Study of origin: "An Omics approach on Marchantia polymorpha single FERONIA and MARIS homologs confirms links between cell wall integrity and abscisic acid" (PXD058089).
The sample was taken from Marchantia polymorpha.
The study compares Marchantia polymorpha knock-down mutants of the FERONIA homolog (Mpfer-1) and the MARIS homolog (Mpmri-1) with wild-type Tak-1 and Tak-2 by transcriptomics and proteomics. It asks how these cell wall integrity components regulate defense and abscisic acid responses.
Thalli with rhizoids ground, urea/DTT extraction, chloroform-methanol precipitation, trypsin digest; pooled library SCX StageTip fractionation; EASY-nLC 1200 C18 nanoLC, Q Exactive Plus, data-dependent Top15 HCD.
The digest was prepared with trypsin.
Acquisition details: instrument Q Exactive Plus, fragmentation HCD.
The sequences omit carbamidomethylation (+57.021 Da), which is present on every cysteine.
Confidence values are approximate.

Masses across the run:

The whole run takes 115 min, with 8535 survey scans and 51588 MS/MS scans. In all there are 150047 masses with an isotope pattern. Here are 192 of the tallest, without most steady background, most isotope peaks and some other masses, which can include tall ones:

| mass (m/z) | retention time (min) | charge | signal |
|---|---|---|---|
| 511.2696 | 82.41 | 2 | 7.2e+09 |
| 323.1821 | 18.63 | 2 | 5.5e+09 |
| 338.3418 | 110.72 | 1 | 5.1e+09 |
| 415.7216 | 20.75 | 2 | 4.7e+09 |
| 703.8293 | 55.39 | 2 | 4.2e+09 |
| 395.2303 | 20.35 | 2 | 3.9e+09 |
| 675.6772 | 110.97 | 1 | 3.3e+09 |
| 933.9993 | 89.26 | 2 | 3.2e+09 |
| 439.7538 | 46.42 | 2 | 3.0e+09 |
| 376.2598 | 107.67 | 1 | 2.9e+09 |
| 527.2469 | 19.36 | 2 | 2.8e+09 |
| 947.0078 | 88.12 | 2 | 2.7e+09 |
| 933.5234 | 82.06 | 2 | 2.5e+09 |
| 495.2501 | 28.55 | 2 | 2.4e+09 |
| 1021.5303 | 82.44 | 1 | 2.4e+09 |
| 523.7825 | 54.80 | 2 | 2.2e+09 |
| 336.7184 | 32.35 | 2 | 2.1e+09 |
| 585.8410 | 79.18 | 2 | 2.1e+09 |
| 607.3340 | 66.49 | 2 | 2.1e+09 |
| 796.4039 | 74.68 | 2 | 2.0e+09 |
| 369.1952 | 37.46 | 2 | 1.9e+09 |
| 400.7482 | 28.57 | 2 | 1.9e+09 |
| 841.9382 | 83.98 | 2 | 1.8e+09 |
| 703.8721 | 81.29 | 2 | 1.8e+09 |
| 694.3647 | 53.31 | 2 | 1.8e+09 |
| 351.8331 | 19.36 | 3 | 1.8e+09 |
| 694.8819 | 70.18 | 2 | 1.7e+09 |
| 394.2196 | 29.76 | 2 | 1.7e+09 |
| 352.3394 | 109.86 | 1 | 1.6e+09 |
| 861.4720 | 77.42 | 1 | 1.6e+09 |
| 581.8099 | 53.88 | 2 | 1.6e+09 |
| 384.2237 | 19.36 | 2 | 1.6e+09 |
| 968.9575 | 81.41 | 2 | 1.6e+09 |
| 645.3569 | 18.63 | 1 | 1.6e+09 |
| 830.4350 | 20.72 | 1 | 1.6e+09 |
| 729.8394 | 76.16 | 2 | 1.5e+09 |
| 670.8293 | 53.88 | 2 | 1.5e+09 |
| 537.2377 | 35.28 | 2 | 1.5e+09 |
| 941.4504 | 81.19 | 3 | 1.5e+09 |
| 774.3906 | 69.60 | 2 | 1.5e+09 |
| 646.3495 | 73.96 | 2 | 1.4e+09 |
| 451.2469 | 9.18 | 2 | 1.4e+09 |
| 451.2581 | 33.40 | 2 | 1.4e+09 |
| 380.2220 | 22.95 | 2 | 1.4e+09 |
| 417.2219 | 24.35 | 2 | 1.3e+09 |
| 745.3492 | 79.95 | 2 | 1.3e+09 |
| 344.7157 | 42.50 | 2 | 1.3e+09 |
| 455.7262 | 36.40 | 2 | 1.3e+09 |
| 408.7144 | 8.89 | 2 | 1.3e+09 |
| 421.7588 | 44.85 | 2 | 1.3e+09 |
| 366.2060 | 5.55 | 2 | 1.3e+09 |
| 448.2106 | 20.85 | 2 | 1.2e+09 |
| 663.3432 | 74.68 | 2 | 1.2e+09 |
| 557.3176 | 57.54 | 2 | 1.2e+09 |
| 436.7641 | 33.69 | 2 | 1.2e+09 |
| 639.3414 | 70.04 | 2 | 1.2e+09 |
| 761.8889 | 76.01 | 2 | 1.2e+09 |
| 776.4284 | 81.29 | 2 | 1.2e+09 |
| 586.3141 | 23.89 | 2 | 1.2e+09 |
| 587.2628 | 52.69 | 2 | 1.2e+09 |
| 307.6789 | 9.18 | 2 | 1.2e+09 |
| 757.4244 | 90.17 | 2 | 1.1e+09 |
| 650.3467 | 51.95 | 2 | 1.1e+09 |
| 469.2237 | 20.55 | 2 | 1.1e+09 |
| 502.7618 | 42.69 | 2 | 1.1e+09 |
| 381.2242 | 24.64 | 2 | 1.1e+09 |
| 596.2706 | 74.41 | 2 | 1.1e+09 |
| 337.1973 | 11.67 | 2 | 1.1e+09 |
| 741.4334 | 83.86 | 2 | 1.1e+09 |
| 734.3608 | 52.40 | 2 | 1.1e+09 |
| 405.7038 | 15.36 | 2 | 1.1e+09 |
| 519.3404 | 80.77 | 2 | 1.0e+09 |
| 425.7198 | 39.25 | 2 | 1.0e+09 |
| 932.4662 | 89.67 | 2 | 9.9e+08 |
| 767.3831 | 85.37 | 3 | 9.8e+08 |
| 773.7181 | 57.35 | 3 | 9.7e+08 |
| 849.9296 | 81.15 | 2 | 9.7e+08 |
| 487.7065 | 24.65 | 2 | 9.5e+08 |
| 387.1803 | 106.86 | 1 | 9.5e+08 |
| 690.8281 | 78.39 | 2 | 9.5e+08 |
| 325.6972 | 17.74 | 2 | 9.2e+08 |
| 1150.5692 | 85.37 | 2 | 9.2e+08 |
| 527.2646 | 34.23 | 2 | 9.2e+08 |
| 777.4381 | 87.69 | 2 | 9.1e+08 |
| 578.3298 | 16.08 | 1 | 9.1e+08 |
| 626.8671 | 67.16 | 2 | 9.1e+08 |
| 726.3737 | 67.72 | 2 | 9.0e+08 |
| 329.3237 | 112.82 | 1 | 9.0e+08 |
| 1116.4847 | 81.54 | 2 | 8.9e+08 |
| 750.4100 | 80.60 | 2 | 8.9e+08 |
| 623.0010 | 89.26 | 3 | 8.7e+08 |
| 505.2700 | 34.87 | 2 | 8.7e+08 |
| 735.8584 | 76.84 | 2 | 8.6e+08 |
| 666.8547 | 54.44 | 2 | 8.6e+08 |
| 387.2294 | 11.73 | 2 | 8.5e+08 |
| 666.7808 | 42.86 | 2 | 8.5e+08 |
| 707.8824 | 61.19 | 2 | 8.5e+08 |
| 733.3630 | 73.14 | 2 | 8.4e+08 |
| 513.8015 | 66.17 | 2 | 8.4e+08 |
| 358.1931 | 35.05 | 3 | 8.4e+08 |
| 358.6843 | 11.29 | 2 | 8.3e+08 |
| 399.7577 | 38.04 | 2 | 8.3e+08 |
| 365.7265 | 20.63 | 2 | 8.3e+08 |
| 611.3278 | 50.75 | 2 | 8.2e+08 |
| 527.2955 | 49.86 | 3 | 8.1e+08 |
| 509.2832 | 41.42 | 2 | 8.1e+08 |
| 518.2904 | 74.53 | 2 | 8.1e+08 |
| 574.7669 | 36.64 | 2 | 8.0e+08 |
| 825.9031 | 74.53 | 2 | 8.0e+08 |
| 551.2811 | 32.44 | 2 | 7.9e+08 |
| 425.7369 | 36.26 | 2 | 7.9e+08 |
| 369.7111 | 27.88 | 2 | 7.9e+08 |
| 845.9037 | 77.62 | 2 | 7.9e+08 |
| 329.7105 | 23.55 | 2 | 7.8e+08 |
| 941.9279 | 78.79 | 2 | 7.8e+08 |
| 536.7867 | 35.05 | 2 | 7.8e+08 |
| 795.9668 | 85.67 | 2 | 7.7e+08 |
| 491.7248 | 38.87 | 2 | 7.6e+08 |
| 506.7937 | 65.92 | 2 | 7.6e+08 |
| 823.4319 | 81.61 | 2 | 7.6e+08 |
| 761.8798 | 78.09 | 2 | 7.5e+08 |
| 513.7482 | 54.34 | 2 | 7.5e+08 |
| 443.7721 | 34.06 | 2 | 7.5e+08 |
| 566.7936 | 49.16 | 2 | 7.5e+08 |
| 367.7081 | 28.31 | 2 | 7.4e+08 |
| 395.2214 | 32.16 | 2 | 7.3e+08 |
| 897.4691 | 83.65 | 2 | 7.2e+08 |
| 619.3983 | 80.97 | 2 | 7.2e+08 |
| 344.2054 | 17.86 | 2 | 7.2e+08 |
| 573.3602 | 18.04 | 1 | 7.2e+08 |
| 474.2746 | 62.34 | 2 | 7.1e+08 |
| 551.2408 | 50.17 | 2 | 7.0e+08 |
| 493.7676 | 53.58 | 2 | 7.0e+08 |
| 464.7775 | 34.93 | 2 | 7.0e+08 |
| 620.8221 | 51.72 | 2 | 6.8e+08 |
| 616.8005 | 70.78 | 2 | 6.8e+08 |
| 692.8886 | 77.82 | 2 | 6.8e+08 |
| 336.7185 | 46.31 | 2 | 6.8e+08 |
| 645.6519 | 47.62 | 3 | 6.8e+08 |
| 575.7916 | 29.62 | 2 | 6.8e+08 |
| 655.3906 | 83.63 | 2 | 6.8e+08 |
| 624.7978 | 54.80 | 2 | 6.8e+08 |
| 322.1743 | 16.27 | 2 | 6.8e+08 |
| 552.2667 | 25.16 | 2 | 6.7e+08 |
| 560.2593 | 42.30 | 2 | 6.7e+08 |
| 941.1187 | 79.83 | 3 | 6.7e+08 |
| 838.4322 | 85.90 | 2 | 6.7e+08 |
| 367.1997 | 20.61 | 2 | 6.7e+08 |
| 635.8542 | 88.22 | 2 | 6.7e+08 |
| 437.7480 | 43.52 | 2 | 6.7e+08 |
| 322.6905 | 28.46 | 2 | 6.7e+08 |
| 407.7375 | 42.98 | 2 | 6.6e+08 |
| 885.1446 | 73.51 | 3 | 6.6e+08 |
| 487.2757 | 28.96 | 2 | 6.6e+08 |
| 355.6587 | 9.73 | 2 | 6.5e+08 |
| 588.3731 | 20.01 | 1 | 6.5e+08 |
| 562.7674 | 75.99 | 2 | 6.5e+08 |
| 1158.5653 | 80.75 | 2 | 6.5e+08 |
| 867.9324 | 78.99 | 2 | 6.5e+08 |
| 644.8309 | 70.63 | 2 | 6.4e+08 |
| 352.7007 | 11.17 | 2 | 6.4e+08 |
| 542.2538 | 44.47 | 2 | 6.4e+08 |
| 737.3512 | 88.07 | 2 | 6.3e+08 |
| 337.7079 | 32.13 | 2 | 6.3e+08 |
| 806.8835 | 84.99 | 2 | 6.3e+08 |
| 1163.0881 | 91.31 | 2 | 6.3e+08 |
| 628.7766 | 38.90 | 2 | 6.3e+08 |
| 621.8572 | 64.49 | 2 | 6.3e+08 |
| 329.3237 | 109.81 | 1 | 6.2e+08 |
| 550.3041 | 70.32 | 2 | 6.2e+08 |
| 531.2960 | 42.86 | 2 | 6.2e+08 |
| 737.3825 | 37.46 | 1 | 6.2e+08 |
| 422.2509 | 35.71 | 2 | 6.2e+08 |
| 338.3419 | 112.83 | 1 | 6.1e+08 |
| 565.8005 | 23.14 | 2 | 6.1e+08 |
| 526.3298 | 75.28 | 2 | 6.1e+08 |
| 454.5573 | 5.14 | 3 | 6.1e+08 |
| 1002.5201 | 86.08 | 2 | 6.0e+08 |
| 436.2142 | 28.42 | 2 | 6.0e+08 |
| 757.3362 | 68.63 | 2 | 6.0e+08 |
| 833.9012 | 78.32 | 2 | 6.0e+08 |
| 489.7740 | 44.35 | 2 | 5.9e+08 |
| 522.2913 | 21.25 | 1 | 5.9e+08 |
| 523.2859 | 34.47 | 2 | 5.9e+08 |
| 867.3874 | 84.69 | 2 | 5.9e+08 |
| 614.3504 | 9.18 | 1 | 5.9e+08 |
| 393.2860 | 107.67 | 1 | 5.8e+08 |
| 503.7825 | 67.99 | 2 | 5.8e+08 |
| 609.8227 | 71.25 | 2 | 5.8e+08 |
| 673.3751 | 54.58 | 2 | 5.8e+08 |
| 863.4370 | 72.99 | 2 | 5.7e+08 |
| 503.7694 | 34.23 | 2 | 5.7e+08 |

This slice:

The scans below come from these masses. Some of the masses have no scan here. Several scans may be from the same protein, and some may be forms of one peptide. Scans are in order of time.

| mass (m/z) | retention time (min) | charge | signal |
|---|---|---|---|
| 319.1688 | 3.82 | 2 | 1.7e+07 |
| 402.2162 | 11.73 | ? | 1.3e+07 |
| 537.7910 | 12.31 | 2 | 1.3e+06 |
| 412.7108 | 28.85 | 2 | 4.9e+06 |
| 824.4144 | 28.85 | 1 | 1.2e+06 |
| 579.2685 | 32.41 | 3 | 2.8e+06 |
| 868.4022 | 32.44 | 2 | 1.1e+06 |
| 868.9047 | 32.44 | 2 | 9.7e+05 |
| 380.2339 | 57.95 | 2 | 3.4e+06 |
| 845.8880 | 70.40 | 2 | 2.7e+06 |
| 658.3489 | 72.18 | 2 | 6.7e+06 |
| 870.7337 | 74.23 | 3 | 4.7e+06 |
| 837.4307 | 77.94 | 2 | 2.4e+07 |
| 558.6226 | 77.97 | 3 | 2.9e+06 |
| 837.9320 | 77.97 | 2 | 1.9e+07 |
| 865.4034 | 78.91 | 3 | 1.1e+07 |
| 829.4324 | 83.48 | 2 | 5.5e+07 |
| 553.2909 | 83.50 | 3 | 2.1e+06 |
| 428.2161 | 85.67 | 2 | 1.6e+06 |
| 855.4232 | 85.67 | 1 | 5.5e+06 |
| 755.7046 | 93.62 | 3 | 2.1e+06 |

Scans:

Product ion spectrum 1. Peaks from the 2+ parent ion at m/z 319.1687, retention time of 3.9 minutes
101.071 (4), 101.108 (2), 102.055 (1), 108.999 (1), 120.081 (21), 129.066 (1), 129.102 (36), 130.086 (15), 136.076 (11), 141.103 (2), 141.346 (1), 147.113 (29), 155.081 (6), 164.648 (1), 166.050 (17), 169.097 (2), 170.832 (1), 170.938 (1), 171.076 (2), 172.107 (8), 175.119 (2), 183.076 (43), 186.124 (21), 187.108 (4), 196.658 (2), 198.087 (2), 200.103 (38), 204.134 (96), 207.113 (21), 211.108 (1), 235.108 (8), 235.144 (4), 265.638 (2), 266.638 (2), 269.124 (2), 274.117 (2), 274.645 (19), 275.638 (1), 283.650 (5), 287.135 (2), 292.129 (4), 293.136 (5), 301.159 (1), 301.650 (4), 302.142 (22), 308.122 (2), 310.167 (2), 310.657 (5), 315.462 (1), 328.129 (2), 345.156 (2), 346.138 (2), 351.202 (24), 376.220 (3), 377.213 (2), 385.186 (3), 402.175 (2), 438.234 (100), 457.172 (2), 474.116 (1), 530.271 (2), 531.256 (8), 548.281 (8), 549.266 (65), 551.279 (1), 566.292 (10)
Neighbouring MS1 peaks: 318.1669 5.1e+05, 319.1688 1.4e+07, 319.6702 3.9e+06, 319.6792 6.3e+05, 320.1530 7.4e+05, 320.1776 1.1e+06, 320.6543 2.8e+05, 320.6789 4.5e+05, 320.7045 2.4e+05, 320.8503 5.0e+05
Peaks accounted for: nothing assigned
Plausible peptides: no confident match

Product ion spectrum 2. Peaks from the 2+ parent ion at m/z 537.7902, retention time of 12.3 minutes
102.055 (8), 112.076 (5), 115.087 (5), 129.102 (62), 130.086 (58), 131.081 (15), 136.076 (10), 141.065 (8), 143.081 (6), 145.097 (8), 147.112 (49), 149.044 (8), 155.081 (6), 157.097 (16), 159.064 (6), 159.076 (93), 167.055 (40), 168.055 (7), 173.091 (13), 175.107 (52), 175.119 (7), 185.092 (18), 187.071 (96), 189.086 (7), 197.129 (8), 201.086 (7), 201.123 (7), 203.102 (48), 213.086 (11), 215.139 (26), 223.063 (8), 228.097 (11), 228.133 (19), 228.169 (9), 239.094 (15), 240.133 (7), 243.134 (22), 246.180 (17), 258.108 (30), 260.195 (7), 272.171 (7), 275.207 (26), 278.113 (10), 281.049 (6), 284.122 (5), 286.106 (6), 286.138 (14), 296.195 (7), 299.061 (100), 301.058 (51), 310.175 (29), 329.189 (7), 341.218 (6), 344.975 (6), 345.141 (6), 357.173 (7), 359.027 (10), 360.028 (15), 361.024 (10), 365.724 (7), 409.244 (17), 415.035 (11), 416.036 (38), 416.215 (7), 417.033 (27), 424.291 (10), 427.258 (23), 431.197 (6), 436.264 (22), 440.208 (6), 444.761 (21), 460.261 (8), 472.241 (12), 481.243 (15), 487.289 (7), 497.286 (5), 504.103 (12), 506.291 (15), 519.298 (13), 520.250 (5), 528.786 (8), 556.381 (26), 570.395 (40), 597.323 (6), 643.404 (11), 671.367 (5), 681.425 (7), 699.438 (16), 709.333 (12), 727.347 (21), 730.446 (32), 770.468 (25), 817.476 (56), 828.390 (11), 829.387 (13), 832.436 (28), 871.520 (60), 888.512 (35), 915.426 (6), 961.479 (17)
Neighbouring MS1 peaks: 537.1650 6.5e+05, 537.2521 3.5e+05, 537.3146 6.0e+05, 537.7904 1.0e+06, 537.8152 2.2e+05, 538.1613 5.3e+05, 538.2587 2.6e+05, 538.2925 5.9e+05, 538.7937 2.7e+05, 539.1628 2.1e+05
Peaks accounted for: {"147.112": "y1 +K", "275.207": "y2 +K", "556.381": "y5 +PAL", "730.446": "y7 +SS", "365.724": "y7++", "817.476": "y8 +S", "409.244": "y8++", "888.512": "y9 +A", "444.761": "y9++", "187.071": "b2 +DA", "258.108": "b3 +A", "345.141": "b4 +S", "129.102": "y1-H2O", "130.086": "y1-NH3", "159.076": "a2", "528.786": "precursor-H2O++"}
Plausible peptides:
* DAASSSPALKK (prob. 0.80)
Protein: Replication factor C subunit 1 (AXG93_4697s1070, A0A176VQ97), if the peptide is right

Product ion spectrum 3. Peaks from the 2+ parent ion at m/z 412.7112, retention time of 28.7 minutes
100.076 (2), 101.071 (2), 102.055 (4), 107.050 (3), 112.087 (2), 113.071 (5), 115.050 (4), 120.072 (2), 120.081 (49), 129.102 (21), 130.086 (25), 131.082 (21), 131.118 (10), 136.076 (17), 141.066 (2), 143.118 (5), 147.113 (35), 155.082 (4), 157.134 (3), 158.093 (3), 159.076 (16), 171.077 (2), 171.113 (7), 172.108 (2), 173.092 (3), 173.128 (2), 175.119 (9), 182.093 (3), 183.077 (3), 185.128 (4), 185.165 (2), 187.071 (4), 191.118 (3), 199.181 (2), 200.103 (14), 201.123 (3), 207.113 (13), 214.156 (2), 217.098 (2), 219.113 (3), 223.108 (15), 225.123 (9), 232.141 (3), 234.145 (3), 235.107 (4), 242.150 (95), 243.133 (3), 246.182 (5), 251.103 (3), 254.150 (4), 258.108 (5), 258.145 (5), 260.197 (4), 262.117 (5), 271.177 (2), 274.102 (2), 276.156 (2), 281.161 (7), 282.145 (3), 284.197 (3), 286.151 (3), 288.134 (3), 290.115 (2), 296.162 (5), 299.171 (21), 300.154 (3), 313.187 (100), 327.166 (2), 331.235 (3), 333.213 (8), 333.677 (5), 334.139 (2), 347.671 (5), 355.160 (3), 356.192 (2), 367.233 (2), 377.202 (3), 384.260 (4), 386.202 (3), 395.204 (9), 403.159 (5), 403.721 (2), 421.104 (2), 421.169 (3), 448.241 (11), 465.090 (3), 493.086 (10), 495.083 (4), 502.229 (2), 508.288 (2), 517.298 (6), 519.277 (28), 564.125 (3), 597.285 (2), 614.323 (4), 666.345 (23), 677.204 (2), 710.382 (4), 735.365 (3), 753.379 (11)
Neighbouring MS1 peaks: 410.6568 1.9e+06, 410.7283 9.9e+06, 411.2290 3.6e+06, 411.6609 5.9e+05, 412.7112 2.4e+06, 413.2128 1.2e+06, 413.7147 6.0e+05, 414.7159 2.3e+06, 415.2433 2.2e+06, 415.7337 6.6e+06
Peaks accounted for: {"147.113": "y1 +K", "246.182": "y2 +V", "333.213": "y3 +S", "448.241": "y4 +D", "519.277": "y5 +A", "666.345": "y6 +F", "333.677": "y6++", "753.379": "y7 +S", "159.076": "b2 +AS", "129.102": "y1-H2O", "130.086": "y1-NH3", "735.365": "y7-H2O", "141.066": "b2-H2O", "288.134": "b3-H2O", "131.082": "a2", "274.102": "int ADS", "334.139": "int FAD", "421.169": "int SFAD", "120.081": "imm. F"}
Plausible peptides:
* ASFADSVK (prob. 0.98)
Protein: Peptidase S26 domain-containing protein (AXG93_2255s1140, A0A176W907)

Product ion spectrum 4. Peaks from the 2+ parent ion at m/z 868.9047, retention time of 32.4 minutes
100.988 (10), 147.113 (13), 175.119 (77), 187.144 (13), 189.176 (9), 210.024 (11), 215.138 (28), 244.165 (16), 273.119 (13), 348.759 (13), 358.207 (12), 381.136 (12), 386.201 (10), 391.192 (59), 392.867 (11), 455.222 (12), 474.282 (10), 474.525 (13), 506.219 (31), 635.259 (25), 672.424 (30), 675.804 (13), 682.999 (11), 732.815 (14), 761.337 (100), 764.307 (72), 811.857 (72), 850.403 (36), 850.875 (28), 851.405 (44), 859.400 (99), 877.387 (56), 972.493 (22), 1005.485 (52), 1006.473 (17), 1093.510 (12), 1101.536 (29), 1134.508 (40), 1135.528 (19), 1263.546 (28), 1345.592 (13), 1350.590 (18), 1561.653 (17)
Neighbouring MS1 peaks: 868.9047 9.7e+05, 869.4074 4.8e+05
Peaks accounted for: {"175.119": "y1 +R", "391.192": "y3 +TD", "506.219": "y4 +D", "635.259": "y5 +E", "764.307": "y6 +E", "877.387": "y7 +I", "1005.485": "y8 +K", "1134.508": "y9 +E", "1263.546": "y10 +E", "1350.590": "y11 +S", "675.804": "y11++", "732.815": "y12++ +N", "761.337": "y13++ +G", "811.857": "y14++ +T", "215.138": "b2 +LT", "386.201": "b4 +GN", "859.400": "b8", "972.493": "b9 +I", "1101.536": "b10 +E", "1345.592": "b12 +ED", "1561.653": "b14 +TD", "273.119": "y2-NH3", "455.222": "b5-H2O", "187.144": "a2", "244.165": "a3", "358.207": "a4"}
Plausible peptides:
* LTGNSEEKIEEDTDR with an M+1 precursor (prob. 0.99)
Protein: ATP-dependent Clp protease proteolytic subunit (AXG93_1440s1170, A0A176W3A0)

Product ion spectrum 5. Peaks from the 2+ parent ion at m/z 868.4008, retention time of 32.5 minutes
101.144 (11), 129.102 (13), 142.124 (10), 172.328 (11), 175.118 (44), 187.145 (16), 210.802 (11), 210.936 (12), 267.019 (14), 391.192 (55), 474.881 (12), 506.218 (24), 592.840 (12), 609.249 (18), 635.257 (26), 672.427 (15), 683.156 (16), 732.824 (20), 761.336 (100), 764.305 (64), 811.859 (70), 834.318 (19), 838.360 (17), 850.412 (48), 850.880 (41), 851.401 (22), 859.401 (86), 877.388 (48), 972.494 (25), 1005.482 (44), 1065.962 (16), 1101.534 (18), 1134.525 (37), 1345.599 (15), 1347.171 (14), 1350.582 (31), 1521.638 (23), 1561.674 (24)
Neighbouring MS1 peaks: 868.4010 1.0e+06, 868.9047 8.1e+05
Peaks accounted for: {"175.118": "y1 +R", "391.192": "y3 +TD", "506.218": "y4 +D", "635.257": "y5 +E", "764.305": "y6 +E", "877.388": "y7 +I", "1005.482": "y8 +K", "1134.525": "y9 +E", "1350.582": "y11 +SE", "732.824": "y12++ +N", "1521.638": "y13 +G", "761.336": "y13++", "811.859": "y14++ +T", "859.401": "b8", "972.494": "b9 +I", "1101.534": "b10 +E", "1345.599": "b12 +ED", "1561.674": "b14 +TD", "187.145": "a2"}
Plausible peptides:
* LTGNSEEKIEEDTDR (prob. 0.99)
Protein: ATP-dependent Clp protease proteolytic subunit (AXG93_1440s1170, A0A176W3A0)

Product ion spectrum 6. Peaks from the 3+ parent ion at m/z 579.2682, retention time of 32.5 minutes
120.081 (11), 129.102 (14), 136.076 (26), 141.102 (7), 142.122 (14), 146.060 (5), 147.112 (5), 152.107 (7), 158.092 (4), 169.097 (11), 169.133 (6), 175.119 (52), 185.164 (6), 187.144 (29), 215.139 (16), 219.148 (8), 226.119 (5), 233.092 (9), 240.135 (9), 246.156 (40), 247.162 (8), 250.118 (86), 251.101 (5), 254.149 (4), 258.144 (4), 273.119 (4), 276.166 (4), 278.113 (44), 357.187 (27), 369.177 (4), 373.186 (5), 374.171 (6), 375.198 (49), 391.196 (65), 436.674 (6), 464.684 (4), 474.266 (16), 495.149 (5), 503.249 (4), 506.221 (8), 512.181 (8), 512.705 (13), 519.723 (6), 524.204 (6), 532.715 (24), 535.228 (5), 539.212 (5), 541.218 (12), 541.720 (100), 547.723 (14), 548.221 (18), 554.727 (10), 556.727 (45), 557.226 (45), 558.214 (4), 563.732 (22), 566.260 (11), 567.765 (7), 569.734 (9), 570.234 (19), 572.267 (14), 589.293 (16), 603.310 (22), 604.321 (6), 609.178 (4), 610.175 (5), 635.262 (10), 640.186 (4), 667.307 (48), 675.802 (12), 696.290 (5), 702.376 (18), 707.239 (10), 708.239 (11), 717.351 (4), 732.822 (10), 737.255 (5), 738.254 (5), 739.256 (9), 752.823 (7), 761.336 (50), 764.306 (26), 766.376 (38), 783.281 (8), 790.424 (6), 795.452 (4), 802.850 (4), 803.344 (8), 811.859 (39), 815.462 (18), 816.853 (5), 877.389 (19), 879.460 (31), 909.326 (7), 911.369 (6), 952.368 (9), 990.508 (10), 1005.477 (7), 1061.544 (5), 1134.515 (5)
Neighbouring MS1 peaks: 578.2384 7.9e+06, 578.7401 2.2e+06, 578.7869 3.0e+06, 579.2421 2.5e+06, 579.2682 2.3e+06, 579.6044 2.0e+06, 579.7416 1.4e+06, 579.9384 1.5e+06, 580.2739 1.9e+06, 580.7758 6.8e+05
Same neutral mass as scan 5, in a different charge state and at about the same time. Recurring here: scan 5's y5, y6, y7, y8, y9, y12++, y13++ and y14++.
Peaks accounted for: {"175.119": "y1 +R", "391.196": "y3 +TD", "506.221": "y4 +D", "635.262": "y5 +E", "764.306": "y6 +E", "877.389": "y7 +I", "1005.477": "y8 +K", "503.249": "y8++", "1134.515": "y9 +E", "567.765": "y9++", "675.802": "y11++ +SE", "732.822": "y12++ +N", "761.336": "y13++ +G", "811.859": "y14++ +T", "215.139": "b2 +LT", "158.092": "y1-NH3", "273.119": "y2-NH3", "373.186": "y3-H2O", "374.171": "y3-NH3", "752.823": "y13-NH3++", "802.850": "y14-H2O++", "803.344": "y14-NH3++", "254.149": "b3-H2O", "369.177": "b4-NH3", "187.144": "a2"}
Plausible peptides:
* LTGNSEEKIEEDTDR (prob. 0.99)
Protein: ATP-dependent Clp protease proteolytic subunit (AXG93_1440s1170, A0A176W3A0)

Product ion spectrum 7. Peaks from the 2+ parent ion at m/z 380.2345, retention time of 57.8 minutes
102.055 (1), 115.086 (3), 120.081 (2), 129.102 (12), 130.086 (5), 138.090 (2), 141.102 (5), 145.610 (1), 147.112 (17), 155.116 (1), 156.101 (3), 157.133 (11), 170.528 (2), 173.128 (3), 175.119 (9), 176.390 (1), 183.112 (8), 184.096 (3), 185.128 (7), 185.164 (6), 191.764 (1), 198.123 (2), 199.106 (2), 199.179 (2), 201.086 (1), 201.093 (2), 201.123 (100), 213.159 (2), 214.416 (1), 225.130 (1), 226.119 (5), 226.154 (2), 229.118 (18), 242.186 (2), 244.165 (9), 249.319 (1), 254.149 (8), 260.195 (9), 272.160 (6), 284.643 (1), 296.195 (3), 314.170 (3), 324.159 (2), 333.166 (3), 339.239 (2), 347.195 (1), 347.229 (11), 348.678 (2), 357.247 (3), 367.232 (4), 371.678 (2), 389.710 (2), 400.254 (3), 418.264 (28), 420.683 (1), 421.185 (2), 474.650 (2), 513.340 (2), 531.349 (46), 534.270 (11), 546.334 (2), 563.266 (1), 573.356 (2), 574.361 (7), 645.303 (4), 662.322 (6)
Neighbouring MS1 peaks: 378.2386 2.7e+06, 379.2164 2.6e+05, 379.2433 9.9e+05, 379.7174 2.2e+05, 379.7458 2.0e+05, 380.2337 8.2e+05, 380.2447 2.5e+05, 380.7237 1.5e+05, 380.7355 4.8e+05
Peaks accounted for: {"147.112": "y1 +K", "260.195": "y2 +I", "347.229": "y3 +S", "418.264": "y4 +A", "531.349": "y5 +I", "229.118": "b2 +DL", "129.102": "y1-H2O", "130.086": "y1-NH3", "242.186": "y2-H2O", "400.254": "y4-H2O", "513.340": "y5-H2O", "201.123": "a2", "157.133": "int IA-CO", "185.128": "int IA", "254.149": "int IAS-H2O", "272.160": "int IAS"}
Plausible peptides:
* DLIASIK (prob. 0.90)
Protein: Replication factor C subunit 1 (AXG93_4697s1070, A0A176VQ97)

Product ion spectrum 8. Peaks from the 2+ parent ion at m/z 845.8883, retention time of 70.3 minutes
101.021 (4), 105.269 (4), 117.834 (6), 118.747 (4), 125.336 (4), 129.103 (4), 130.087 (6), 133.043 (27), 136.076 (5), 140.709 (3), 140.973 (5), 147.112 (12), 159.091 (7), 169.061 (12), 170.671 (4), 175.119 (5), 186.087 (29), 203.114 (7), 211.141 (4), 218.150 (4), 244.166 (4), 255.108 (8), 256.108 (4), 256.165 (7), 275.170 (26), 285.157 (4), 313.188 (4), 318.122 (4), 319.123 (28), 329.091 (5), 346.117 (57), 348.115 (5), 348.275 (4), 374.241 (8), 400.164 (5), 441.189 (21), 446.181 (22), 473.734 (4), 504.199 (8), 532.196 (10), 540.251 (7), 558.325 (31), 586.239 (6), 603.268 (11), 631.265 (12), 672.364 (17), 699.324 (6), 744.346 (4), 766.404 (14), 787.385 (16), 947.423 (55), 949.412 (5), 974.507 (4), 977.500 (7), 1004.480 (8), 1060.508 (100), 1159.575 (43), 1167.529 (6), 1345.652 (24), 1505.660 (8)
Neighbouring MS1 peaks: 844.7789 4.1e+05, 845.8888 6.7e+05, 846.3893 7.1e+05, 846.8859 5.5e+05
Peaks accounted for: {"147.112": "y1 +K", "218.150": "y2 +A", "275.170": "y3 +G", "374.241": "y4 +V", "558.325": "y6 +PS", "672.364": "y7 +N", "787.385": "y8 +D", "947.423": "y9 +C", "1060.508": "y10 +L", "1159.575": "y11 +V", "1345.652": "y12 +W", "186.087": "b2 +GQ", "346.117": "b3 +C", "532.196": "b4 +W", "631.265": "b5 +V", "744.346": "b6 +L", "129.103": "y1-H2O", "130.087": "y1-NH3", "169.061": "b2-NH3", "329.091": "b3-NH3", "318.122": "a3", "504.199": "a4", "603.268": "a5", "446.181": "int CWV", "133.043": "imm. C(cam)", "159.091": "imm. W"}
Plausible peptides:
* GQCWVLCDNPSVGAK (prob. 0.99)
Protein: Peptidase S26 domain-containing protein (AXG93_2255s1140, A0A176W907)

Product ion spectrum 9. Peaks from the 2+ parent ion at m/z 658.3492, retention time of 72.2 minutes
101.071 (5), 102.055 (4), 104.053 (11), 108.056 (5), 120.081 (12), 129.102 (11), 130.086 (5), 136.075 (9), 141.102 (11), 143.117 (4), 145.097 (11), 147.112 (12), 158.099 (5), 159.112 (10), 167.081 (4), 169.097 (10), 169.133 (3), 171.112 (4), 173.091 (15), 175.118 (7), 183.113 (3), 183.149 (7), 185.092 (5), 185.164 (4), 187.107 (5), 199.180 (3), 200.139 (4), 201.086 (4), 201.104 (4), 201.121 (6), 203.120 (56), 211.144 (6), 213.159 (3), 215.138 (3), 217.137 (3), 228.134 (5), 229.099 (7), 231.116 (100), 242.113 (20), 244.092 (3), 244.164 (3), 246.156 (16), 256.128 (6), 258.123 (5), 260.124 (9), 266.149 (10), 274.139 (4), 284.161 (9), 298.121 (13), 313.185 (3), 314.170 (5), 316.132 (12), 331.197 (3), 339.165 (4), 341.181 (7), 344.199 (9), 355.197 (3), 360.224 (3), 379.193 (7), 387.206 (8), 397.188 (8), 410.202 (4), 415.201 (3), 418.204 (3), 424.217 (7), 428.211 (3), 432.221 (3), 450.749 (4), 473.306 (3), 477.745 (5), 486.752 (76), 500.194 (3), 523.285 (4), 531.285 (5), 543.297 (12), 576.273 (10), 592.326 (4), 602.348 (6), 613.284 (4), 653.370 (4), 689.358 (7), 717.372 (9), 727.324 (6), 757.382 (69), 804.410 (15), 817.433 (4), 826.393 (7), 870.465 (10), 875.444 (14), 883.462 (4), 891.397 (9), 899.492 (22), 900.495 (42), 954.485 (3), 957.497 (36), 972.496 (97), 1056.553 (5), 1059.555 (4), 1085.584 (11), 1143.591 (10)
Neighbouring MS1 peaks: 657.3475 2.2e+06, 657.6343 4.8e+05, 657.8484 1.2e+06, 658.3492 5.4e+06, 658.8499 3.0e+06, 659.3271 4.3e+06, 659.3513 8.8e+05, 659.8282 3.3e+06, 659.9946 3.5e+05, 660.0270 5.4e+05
Peaks accounted for: {"147.112": "y1 +K", "360.224": "y3 +NV", "473.306": "y4 +L", "602.348": "y5 +E", "717.372": "y6 +D", "804.410": "y7 +S", "875.444": "y8 +A", "972.496": "y9 +P", "486.752": "y9++", "1085.584": "y10 +I", "543.297": "y10++", "231.116": "b2 +MV", "344.199": "b3 +I", "129.102": "y1-H2O", "130.086": "y1-NH3", "954.485": "y9-H2O", "477.745": "y9-H2O++", "203.120": "a2", "141.102": "int PA-CO", "169.097": "int PA", "183.149": "int IP-CO", "185.164": "int VI-CO", "200.139": "int LN-CO", "211.144": "int IP", "213.159": "int VI", "228.134": "int LN", "256.128": "int PAS", "500.194": "int PASDE", "613.284": "int PASDEL", "102.055": "imm. E", "104.053": "imm. M"}
Plausible peptides:
* MVIPASDELNVK (prob. 0.99)
Protein: Replication factor C subunit 1 (AXG93_4697s1070, A0A176VQ97)

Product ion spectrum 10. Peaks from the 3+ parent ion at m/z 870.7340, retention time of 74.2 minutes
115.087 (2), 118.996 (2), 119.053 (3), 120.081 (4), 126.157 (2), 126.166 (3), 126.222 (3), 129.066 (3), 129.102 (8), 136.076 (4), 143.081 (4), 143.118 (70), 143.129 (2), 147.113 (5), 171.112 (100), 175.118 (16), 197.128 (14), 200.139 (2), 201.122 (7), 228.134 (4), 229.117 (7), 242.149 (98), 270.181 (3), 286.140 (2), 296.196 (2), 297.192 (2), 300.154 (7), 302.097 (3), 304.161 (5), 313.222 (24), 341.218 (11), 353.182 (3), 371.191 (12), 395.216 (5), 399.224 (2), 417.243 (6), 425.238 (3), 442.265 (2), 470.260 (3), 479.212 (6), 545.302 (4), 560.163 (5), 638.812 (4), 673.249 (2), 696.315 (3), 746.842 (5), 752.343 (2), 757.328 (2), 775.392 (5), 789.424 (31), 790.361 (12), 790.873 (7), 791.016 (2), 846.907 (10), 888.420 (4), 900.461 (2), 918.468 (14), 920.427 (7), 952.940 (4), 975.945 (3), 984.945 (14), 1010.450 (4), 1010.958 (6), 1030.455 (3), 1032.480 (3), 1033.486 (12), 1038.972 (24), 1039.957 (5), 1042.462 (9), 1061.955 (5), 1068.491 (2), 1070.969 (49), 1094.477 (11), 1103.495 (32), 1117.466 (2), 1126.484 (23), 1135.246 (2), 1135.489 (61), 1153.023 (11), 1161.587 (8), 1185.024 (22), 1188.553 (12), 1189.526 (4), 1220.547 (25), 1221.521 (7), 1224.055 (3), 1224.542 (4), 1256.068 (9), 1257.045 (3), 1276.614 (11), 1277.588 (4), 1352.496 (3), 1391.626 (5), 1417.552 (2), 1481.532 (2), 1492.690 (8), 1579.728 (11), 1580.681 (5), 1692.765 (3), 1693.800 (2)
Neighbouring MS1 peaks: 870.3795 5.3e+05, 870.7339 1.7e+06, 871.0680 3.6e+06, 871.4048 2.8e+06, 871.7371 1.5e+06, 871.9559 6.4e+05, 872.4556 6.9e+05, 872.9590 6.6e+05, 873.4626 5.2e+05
Peaks accounted for: {"175.118": "y1 +R", "304.161": "y2 +E", "417.243": "y3 +L", "545.302": "y4 +Q", "789.424": "y6 +PF", "395.216": "y6++", "918.468": "y7 +E", "1033.486": "y8 +D", "1161.587": "y9 +K", "1276.614": "y10 +D", "638.812": "y10++", "1492.690": "y12 +TD", "746.842": "y12++", "1579.728": "y13 +S", "790.361": "y13++", "846.907": "y14++ +L", "920.427": "y15++ +M[Oxidation]", "984.945": "y16++ +E", "1042.462": "y17++ +D", "1070.969": "y18++ +G", "1135.489": "y19++ +E", "1185.024": "y20++ +V", "1220.547": "y21++ +A", "1256.068": "y22++ +A", "171.112": "b2 +VA", "242.149": "b3 +A", "341.218": "b4 +V", "470.260": "b5 +E", "900.461": "y7-H2O", "888.420": "y15-CH4SO++", "952.940": "y16-CH4SO++", "975.945": "y16-H2O++", "1038.972": "y18-CH4SO++", "1061.955": "y18-H2O++", "1103.495": "y19-CH4SO++", "1126.484": "y19-H2O++", "1153.023": "y20-CH4SO++", "1224.055": "y22-CH4SO++", "143.118": "a2", "313.222": "a4", "442.265": "a5", "115.087": "int AA-CO", "143.081": "int AA", "201.122": "int LS", "229.117": "int VE", "286.140": "int VEG", "300.154": "int AVE", "302.097": "int EGD", "353.182": "int QLE-H2O", "371.191": "int QLE", "120.081": "imm. F"}
Plausible peptides:
* VAAVEGDEM[Oxidation]LSTDDKDEPFQLER (prob. 0.99)
Protein: Peptidase S26 domain-containing protein (AXG93_2255s1140, A0A176W907)

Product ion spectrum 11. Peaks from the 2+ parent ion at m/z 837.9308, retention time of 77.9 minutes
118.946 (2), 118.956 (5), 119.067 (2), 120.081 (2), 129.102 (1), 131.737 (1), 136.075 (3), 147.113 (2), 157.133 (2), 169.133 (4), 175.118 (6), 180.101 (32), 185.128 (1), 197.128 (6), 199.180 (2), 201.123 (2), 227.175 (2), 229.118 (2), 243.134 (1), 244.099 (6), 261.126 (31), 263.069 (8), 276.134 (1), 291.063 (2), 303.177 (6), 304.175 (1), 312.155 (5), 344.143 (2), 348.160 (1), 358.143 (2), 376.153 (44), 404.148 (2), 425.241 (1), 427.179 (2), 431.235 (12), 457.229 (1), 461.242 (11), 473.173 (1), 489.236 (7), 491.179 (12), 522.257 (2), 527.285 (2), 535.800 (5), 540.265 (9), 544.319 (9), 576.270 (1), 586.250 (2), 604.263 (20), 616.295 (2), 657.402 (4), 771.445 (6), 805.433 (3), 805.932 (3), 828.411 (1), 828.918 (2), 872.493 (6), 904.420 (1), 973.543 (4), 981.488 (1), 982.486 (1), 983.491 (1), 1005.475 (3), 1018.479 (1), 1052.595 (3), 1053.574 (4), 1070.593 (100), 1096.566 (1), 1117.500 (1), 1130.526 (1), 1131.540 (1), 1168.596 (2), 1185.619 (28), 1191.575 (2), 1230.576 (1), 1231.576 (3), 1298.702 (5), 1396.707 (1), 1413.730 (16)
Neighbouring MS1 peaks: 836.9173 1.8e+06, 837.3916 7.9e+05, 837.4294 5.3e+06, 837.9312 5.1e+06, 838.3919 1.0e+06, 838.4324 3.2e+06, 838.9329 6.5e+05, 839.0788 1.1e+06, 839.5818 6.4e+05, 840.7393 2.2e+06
Peaks accounted for: {"175.118": "y1 +R", "303.177": "y2 +Q", "431.235": "y3 +Q", "544.319": "y4 +L", "657.402": "y5 +L", "771.445": "y6 +N", "872.493": "y7 +T", "973.543": "y8 +T", "1070.593": "y9 +P", "535.800": "y9++", "1185.619": "y10 +D", "1298.702": "y11 +L", "1413.730": "y12 +D", "261.126": "b2 +LM[Oxidation]", "376.153": "b3 +D", "489.236": "b4 +L", "604.263": "b5 +D", "1130.526": "b10", "1053.574": "y9-NH3", "1168.596": "y10-NH3", "1396.707": "y12-NH3", "197.128": "b2-CH4SO", "312.155": "b3-CH4SO", "358.143": "b3-H2O", "425.241": "b4-CH4SO", "540.265": "b5-CH4SO", "586.250": "b5-H2O", "348.160": "a3", "461.242": "a4", "576.270": "a5", "805.433": "precursor-CH4SO++", "828.918": "precursor-NH3++", "199.180": "int LL-CO", "201.123": "int DL-CO", "227.175": "int LL", "229.118": "int DL", "263.069": "int M[Oxidation]D", "344.143": "int DLD", "491.179": "int M[Oxidation]DLD", "527.285": "int PTTNL", "805.932": "precursor-CH4SO++ 13C"}
Plausible peptides:
* LM[Oxidation]DLDPTTNLLQQR with an M+1 precursor (prob. 0.99)
Protein: ATP-dependent Clp protease proteolytic subunit (AXG93_1440s1170, A0A176W3A0)

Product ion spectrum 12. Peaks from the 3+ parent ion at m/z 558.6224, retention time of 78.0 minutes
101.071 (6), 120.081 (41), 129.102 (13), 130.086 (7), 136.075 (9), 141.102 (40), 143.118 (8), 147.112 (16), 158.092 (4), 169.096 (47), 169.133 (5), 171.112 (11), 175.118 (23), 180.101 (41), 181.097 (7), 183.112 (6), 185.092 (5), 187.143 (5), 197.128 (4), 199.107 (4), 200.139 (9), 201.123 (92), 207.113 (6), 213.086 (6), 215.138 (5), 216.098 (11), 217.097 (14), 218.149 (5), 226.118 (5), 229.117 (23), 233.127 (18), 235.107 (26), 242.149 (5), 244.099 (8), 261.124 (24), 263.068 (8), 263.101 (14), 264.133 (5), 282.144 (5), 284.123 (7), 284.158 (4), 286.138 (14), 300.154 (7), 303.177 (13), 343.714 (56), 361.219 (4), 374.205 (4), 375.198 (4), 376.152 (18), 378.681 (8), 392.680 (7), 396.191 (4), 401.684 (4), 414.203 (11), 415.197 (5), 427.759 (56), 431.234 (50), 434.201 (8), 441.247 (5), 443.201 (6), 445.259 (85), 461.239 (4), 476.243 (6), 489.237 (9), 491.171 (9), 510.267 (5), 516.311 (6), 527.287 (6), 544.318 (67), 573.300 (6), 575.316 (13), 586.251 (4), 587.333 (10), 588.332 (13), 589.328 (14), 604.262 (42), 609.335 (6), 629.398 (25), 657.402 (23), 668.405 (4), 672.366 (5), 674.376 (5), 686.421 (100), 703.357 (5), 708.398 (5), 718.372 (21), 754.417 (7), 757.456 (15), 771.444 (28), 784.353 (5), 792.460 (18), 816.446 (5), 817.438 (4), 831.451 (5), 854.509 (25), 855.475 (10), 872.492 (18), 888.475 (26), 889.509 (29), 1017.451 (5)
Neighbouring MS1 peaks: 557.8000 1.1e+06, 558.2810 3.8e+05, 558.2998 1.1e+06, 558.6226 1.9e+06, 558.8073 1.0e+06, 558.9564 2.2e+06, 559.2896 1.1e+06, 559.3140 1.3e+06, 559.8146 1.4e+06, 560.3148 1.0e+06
Peaks accounted for: {"175.118": "y1 +R", "303.177": "y2 +Q", "431.234": "y3 +Q", "544.318": "y4 +L", "657.402": "y5 +L", "771.444": "y6 +N", "872.492": "y7 +T", "261.124": "b2 +LM[Oxidation]", "376.152": "b3 +D", "489.237": "b4 +L", "604.262": "b5 +D", "1017.451": "b9", "158.092": "y1-NH3", "527.287": "y4-NH3", "754.417": "y6-NH3", "197.128": "b2-CH4SO", "586.251": "b5-H2O", "784.353": "b7-H2O", "461.239": "a4", "282.144": "int PTT-H2O", "300.154": "int PTT", "101.071": "imm. Q"}
Plausible peptides:
* LM[Oxidation]DLDPTTNLLQQR (prob. 0.99)
Protein: ATP-dependent Clp protease proteolytic subunit (AXG93_1440s1170, A0A176W3A0)
Likely co-fragmented peptide: DLPYLQAVAK, 2+, precursor 559.32. Ions: y1 147.112, y2 218.149, b2 229.117, y5 516.311, y6 629.398, y7 792.460, y8 889.509

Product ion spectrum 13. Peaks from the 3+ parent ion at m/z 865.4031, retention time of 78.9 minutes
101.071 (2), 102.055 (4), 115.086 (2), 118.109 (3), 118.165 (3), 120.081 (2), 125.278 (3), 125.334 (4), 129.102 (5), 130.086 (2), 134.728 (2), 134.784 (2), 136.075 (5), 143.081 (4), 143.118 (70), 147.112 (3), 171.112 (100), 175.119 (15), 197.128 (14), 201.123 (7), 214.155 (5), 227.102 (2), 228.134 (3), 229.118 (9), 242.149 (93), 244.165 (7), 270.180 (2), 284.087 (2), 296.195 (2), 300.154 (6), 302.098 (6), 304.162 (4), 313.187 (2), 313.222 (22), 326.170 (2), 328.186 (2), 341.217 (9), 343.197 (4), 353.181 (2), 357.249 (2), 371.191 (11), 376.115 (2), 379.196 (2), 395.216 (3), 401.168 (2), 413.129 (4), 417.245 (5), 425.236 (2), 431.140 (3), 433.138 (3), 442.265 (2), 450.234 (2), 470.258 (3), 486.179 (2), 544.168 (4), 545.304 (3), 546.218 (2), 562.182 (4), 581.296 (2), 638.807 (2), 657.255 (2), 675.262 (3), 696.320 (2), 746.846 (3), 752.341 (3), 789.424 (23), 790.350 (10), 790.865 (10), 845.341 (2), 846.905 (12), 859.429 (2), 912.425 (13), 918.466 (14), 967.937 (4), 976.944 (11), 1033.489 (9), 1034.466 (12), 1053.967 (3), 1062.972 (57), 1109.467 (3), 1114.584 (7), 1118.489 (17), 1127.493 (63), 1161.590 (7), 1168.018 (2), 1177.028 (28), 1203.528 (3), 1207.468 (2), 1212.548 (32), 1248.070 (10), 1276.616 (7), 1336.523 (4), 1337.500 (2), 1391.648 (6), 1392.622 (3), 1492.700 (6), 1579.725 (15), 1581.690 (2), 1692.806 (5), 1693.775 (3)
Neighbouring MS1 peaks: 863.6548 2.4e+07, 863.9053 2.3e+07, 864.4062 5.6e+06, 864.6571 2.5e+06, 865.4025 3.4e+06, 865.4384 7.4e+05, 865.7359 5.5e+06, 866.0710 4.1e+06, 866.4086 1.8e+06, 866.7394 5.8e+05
Compared with scan 10, this peptide measures about 15.99 Da lighter. Shared peaks include that scan's y8, y9, y10, y10++, y12, y12++, y13 and y14++. Moved by the same mass, divided by the ion's charge: scan 10's y15++ to 912.425, y16++ to 976.944, y17++ to 1034.466, y18++ to 1062.972, y19++ to 1127.493.
Peaks accounted for: {"175.119": "y1 +R", "304.162": "y2 +E", "417.245": "y3 +L", "545.304": "y4 +Q", "789.424": "y6 +PF", "395.216": "y6++", "918.466": "y7 +E", "1033.489": "y8 +D", "1161.590": "y9 +K", "581.296": "y9++", "1276.616": "y10 +D", "638.807": "y10++", "1391.648": "y11 +D", "696.320": "y11++", "1492.700": "y12 +T", "746.846": "y12++", "1579.725": "y13 +S", "1692.806": "y14 +L", "846.905": "y14++", "912.425": "y15++ +M", "976.944": "y16++ +E", "1034.466": "y17++ +D", "1062.972": "y18++ +G", "1127.493": "y19++ +E", "1177.028": "y20++ +V", "1212.548": "y21++ +A", "1248.070": "y22++ +A", "171.112": "b2 +VA", "242.149": "b3 +A", "341.217": "b4 +V", "470.258": "b5 +E", "967.937": "y16-H2O++", "1053.967": "y18-H2O++", "1118.489": "y19-H2O++", "1168.018": "y20-H2O++", "1203.528": "y21-H2O++", "143.118": "a2", "214.155": "a3", "313.222": "a4", "442.265": "a5", "115.086": "int AA-CO", "143.081": "int AA", "201.123": "int LS", "227.102": "int EP", "229.118": "int VE", "284.087": "int EGD-H2O", "300.154": "int AVE", "302.098": "int EGD", "353.181": "int QLE-H2O", "371.191": "int QLE", "376.115": "int DEM", "401.168": "int VEGD", "431.140": "int EGDE", "433.138": "int GDEM", "101.071": "imm. Q", "102.055": "imm. E", "120.081": "imm. F"}
Plausible peptides:
* VAAVEGDEMLSTDDKDEPFQLER (prob. 0.99)
Protein: Peptidase S26 domain-containing protein (AXG93_2255s1140, A0A176W907)

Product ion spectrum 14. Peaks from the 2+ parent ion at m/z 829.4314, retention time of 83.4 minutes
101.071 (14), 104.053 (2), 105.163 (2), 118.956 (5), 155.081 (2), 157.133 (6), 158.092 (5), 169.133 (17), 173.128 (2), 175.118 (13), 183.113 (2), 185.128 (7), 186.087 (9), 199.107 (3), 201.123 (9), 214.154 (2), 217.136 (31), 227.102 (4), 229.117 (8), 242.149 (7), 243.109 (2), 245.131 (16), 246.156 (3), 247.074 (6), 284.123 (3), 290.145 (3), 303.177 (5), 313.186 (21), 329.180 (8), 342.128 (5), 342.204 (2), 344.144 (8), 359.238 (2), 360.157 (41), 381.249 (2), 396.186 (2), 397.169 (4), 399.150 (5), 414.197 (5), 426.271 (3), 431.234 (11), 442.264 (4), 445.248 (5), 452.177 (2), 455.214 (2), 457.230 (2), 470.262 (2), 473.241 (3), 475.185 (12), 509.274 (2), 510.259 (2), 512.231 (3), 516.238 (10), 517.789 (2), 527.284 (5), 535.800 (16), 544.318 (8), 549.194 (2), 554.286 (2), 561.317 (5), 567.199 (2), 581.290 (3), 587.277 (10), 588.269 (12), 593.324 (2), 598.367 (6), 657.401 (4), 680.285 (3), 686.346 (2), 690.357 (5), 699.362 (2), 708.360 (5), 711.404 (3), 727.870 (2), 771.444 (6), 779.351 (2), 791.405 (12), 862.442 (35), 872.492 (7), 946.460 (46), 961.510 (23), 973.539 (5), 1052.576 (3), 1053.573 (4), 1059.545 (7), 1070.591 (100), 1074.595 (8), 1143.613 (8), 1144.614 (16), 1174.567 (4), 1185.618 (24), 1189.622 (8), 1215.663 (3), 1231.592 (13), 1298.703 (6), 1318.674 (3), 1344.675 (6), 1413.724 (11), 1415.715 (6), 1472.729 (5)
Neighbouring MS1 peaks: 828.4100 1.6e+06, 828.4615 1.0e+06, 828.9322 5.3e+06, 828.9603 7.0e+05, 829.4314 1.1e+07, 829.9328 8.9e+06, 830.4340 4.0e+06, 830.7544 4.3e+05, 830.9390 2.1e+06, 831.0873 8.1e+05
Relative to scan 12, the neutral mass is about 16.00 Da lighter. Shared peaks include that scan's y1, y2, y3, y4, y5, y6 and y7. Moved by the same mass: scan 12's b2 to 245.131, b3 to 360.157, b4 to 473.241, b5 to 588.269.
Peaks accounted for: {"175.118": "y1 +R", "303.177": "y2 +Q", "431.234": "y3 +Q", "544.318": "y4 +L", "657.401": "y5 +L", "771.444": "y6 +N", "872.492": "y7 +T", "973.539": "y8 +T", "1070.591": "y9 +P", "535.800": "y9++", "1185.618": "y10 +D", "1298.703": "y11 +L", "1413.724": "y12 +D", "245.131": "b2 +LM", "360.157": "b3 +D", "473.241": "b4 +L", "588.269": "b5 +D", "158.092": "y1-NH3", "1052.576": "y9-H2O", "1053.573": "y9-NH3", "217.136": "a2", "445.248": "a4", "199.107": "int PT", "201.123": "int DL-CO", "214.154": "int LQ-CO", "229.117": "int DL", "242.149": "int LQ", "247.074": "int MD", "329.180": "int TNL", "344.144": "int DLD", "414.197": "int PTTN", "442.264": "int TNLL", "475.185": "int MDLD", "527.284": "int PTTNL", "101.071": "imm. Q", "104.053": "imm. M"}
Plausible peptides:
* LMDLDPTTNLLQQR (prob. 0.99)
Protein: ATP-dependent Clp protease proteolytic subunit (AXG93_1440s1170, A0A176W3A0)
Likely co-fragmented peptide: NAGPEDLVATEAMLAR, 2+, precursor 829.41. Ions: b2 186.087, b3 243.109, y2 246.156, y3 359.238, y5 561.317, y6 690.357, y7 791.405, y8 862.442, y9 961.510, y10 1074.595, y11 1189.622, y13 1415.715, y14 1472.729

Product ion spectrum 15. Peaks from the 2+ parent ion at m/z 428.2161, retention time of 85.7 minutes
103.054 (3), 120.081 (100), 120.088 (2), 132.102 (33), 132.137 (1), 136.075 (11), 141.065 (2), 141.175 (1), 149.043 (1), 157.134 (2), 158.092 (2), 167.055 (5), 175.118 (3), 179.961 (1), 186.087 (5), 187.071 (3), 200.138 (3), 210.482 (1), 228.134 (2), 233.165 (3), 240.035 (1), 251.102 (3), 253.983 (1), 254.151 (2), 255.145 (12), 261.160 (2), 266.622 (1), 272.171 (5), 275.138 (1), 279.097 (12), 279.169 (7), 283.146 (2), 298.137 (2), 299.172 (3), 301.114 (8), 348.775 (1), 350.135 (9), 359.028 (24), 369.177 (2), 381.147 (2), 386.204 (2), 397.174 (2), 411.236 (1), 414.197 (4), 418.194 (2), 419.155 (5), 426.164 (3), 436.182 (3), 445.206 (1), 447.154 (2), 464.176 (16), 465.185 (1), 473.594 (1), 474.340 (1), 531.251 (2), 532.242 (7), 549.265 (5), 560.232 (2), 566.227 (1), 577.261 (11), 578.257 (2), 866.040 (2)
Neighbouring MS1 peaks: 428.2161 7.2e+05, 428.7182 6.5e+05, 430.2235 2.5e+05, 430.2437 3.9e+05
Peaks accounted for: {"132.102": "y1 +L", "279.169": "y2 +F", "279.097": "b2 +YD", "350.135": "b3 +A", "464.176": "b4 +N", "577.261": "b5 +I", "261.160": "y2-H2O", "447.154": "b4-NH3", "560.232": "b5-NH3", "251.102": "a2", "436.182": "a4", "549.265": "a5", "158.092": "int AN-CO", "186.087": "int AN", "187.071": "int DA", "200.138": "int NI-CO", "228.134": "int NI", "299.172": "int ANI", "301.114": "int DAN", "414.197": "int DANI", "120.081": "imm. F", "136.075": "imm. Y"}
Plausible peptides:
* YDANIFL (prob. 0.95)
Protein: Dirigent protein (Mp_3g22420, A0AAF6B3L4)

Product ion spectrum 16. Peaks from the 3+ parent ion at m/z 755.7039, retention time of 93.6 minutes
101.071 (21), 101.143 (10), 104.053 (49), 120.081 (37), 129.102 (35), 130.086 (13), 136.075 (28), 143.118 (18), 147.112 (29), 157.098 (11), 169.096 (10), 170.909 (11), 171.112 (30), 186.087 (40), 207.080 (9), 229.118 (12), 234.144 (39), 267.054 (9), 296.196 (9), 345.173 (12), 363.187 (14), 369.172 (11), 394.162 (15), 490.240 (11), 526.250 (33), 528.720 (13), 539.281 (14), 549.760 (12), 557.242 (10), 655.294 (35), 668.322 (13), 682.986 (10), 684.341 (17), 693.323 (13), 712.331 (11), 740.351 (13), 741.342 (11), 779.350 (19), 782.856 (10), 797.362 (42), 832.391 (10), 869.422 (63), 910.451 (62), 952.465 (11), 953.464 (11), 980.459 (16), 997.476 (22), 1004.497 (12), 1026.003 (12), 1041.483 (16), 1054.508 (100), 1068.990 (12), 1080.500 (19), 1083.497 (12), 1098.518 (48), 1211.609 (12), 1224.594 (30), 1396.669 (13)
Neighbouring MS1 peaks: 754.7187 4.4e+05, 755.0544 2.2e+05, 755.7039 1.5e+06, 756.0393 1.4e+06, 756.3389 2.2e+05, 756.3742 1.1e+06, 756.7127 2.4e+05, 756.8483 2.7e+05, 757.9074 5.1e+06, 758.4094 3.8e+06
Peaks accounted for: nothing assigned
Plausible peptides: no confident match

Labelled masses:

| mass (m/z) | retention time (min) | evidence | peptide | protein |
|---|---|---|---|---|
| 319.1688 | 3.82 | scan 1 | unknown | - |
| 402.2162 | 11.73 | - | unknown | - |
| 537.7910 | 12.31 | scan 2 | DAASSSPALKK (uncertain) | Replication factor C subunit 1 (A0A176VQ97), if the peptide is right |
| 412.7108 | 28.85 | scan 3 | ASFADSVK | Peptidase S26 domain-containing protein (A0A176W907) |
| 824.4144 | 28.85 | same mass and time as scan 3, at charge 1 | ASFADSVK | Peptidase S26 domain-containing protein (A0A176W907) |
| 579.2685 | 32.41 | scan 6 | LTGNSEEKIEEDTDR | ATP-dependent Clp protease proteolytic subunit (A0A176W3A0) |
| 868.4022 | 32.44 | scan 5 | LTGNSEEKIEEDTDR | ATP-dependent Clp protease proteolytic subunit (A0A176W3A0) |
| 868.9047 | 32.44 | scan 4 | LTGNSEEKIEEDTDR with an M+1 precursor | ATP-dependent Clp protease proteolytic subunit (A0A176W3A0) |
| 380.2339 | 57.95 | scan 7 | DLIASIK | Replication factor C subunit 1 (A0A176VQ97) |
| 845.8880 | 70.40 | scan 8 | GQCWVLCDNPSVGAK | Peptidase S26 domain-containing protein (A0A176W907) |
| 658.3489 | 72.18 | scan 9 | MVIPASDELNVK | Replication factor C subunit 1 (A0A176VQ97) |
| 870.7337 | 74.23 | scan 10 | VAAVEGDEM[Oxidation]LSTDDKDEPFQLER | Peptidase S26 domain-containing protein (A0A176W907) |
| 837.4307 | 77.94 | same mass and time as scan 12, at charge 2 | LM[Oxidation]DLDPTTNLLQQR | ATP-dependent Clp protease proteolytic subunit (A0A176W3A0) |
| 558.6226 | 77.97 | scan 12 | LM[Oxidation]DLDPTTNLLQQR | ATP-dependent Clp protease proteolytic subunit (A0A176W3A0) |
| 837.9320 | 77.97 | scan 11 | LM[Oxidation]DLDPTTNLLQQR with an M+1 precursor | ATP-dependent Clp protease proteolytic subunit (A0A176W3A0) |
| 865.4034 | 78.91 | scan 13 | VAAVEGDEMLSTDDKDEPFQLER | Peptidase S26 domain-containing protein (A0A176W907) |
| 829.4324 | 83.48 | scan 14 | LMDLDPTTNLLQQR | ATP-dependent Clp protease proteolytic subunit (A0A176W3A0) |
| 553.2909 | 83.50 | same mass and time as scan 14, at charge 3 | LMDLDPTTNLLQQR | ATP-dependent Clp protease proteolytic subunit (A0A176W3A0) |
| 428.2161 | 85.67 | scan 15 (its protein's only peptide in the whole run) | YDANIFL | Dirigent protein (A0AAF6B3L4) (rests on one peptide) |
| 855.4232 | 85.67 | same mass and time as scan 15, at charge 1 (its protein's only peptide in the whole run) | YDANIFL | Dirigent protein (A0AAF6B3L4) (rests on one peptide) |
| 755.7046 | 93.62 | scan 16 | unknown | - |

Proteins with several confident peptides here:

- Scans 3, 8, 10 and 13: 3 peptides of Peptidase S26 domain-containing protein (AXG93_2255s1140, A0A176W907). These scans cover residues 15-22 and 104-141 of its 201 residues.
- Scans 4, 5, 6, 11, 12 and 14: 2 peptides of ATP-dependent Clp protease proteolytic subunit (AXG93_1440s1170, A0A176W3A0). These scans cover residues 80-93 and 238-252 of its 328 residues.
- Scans 7 and 9: 2 peptides of Replication factor C subunit 1 (AXG93_4697s1070, A0A176VQ97). These scans cover residues 164-175 and 619-625 of its 1159 residues. Scan 2 may belong here too.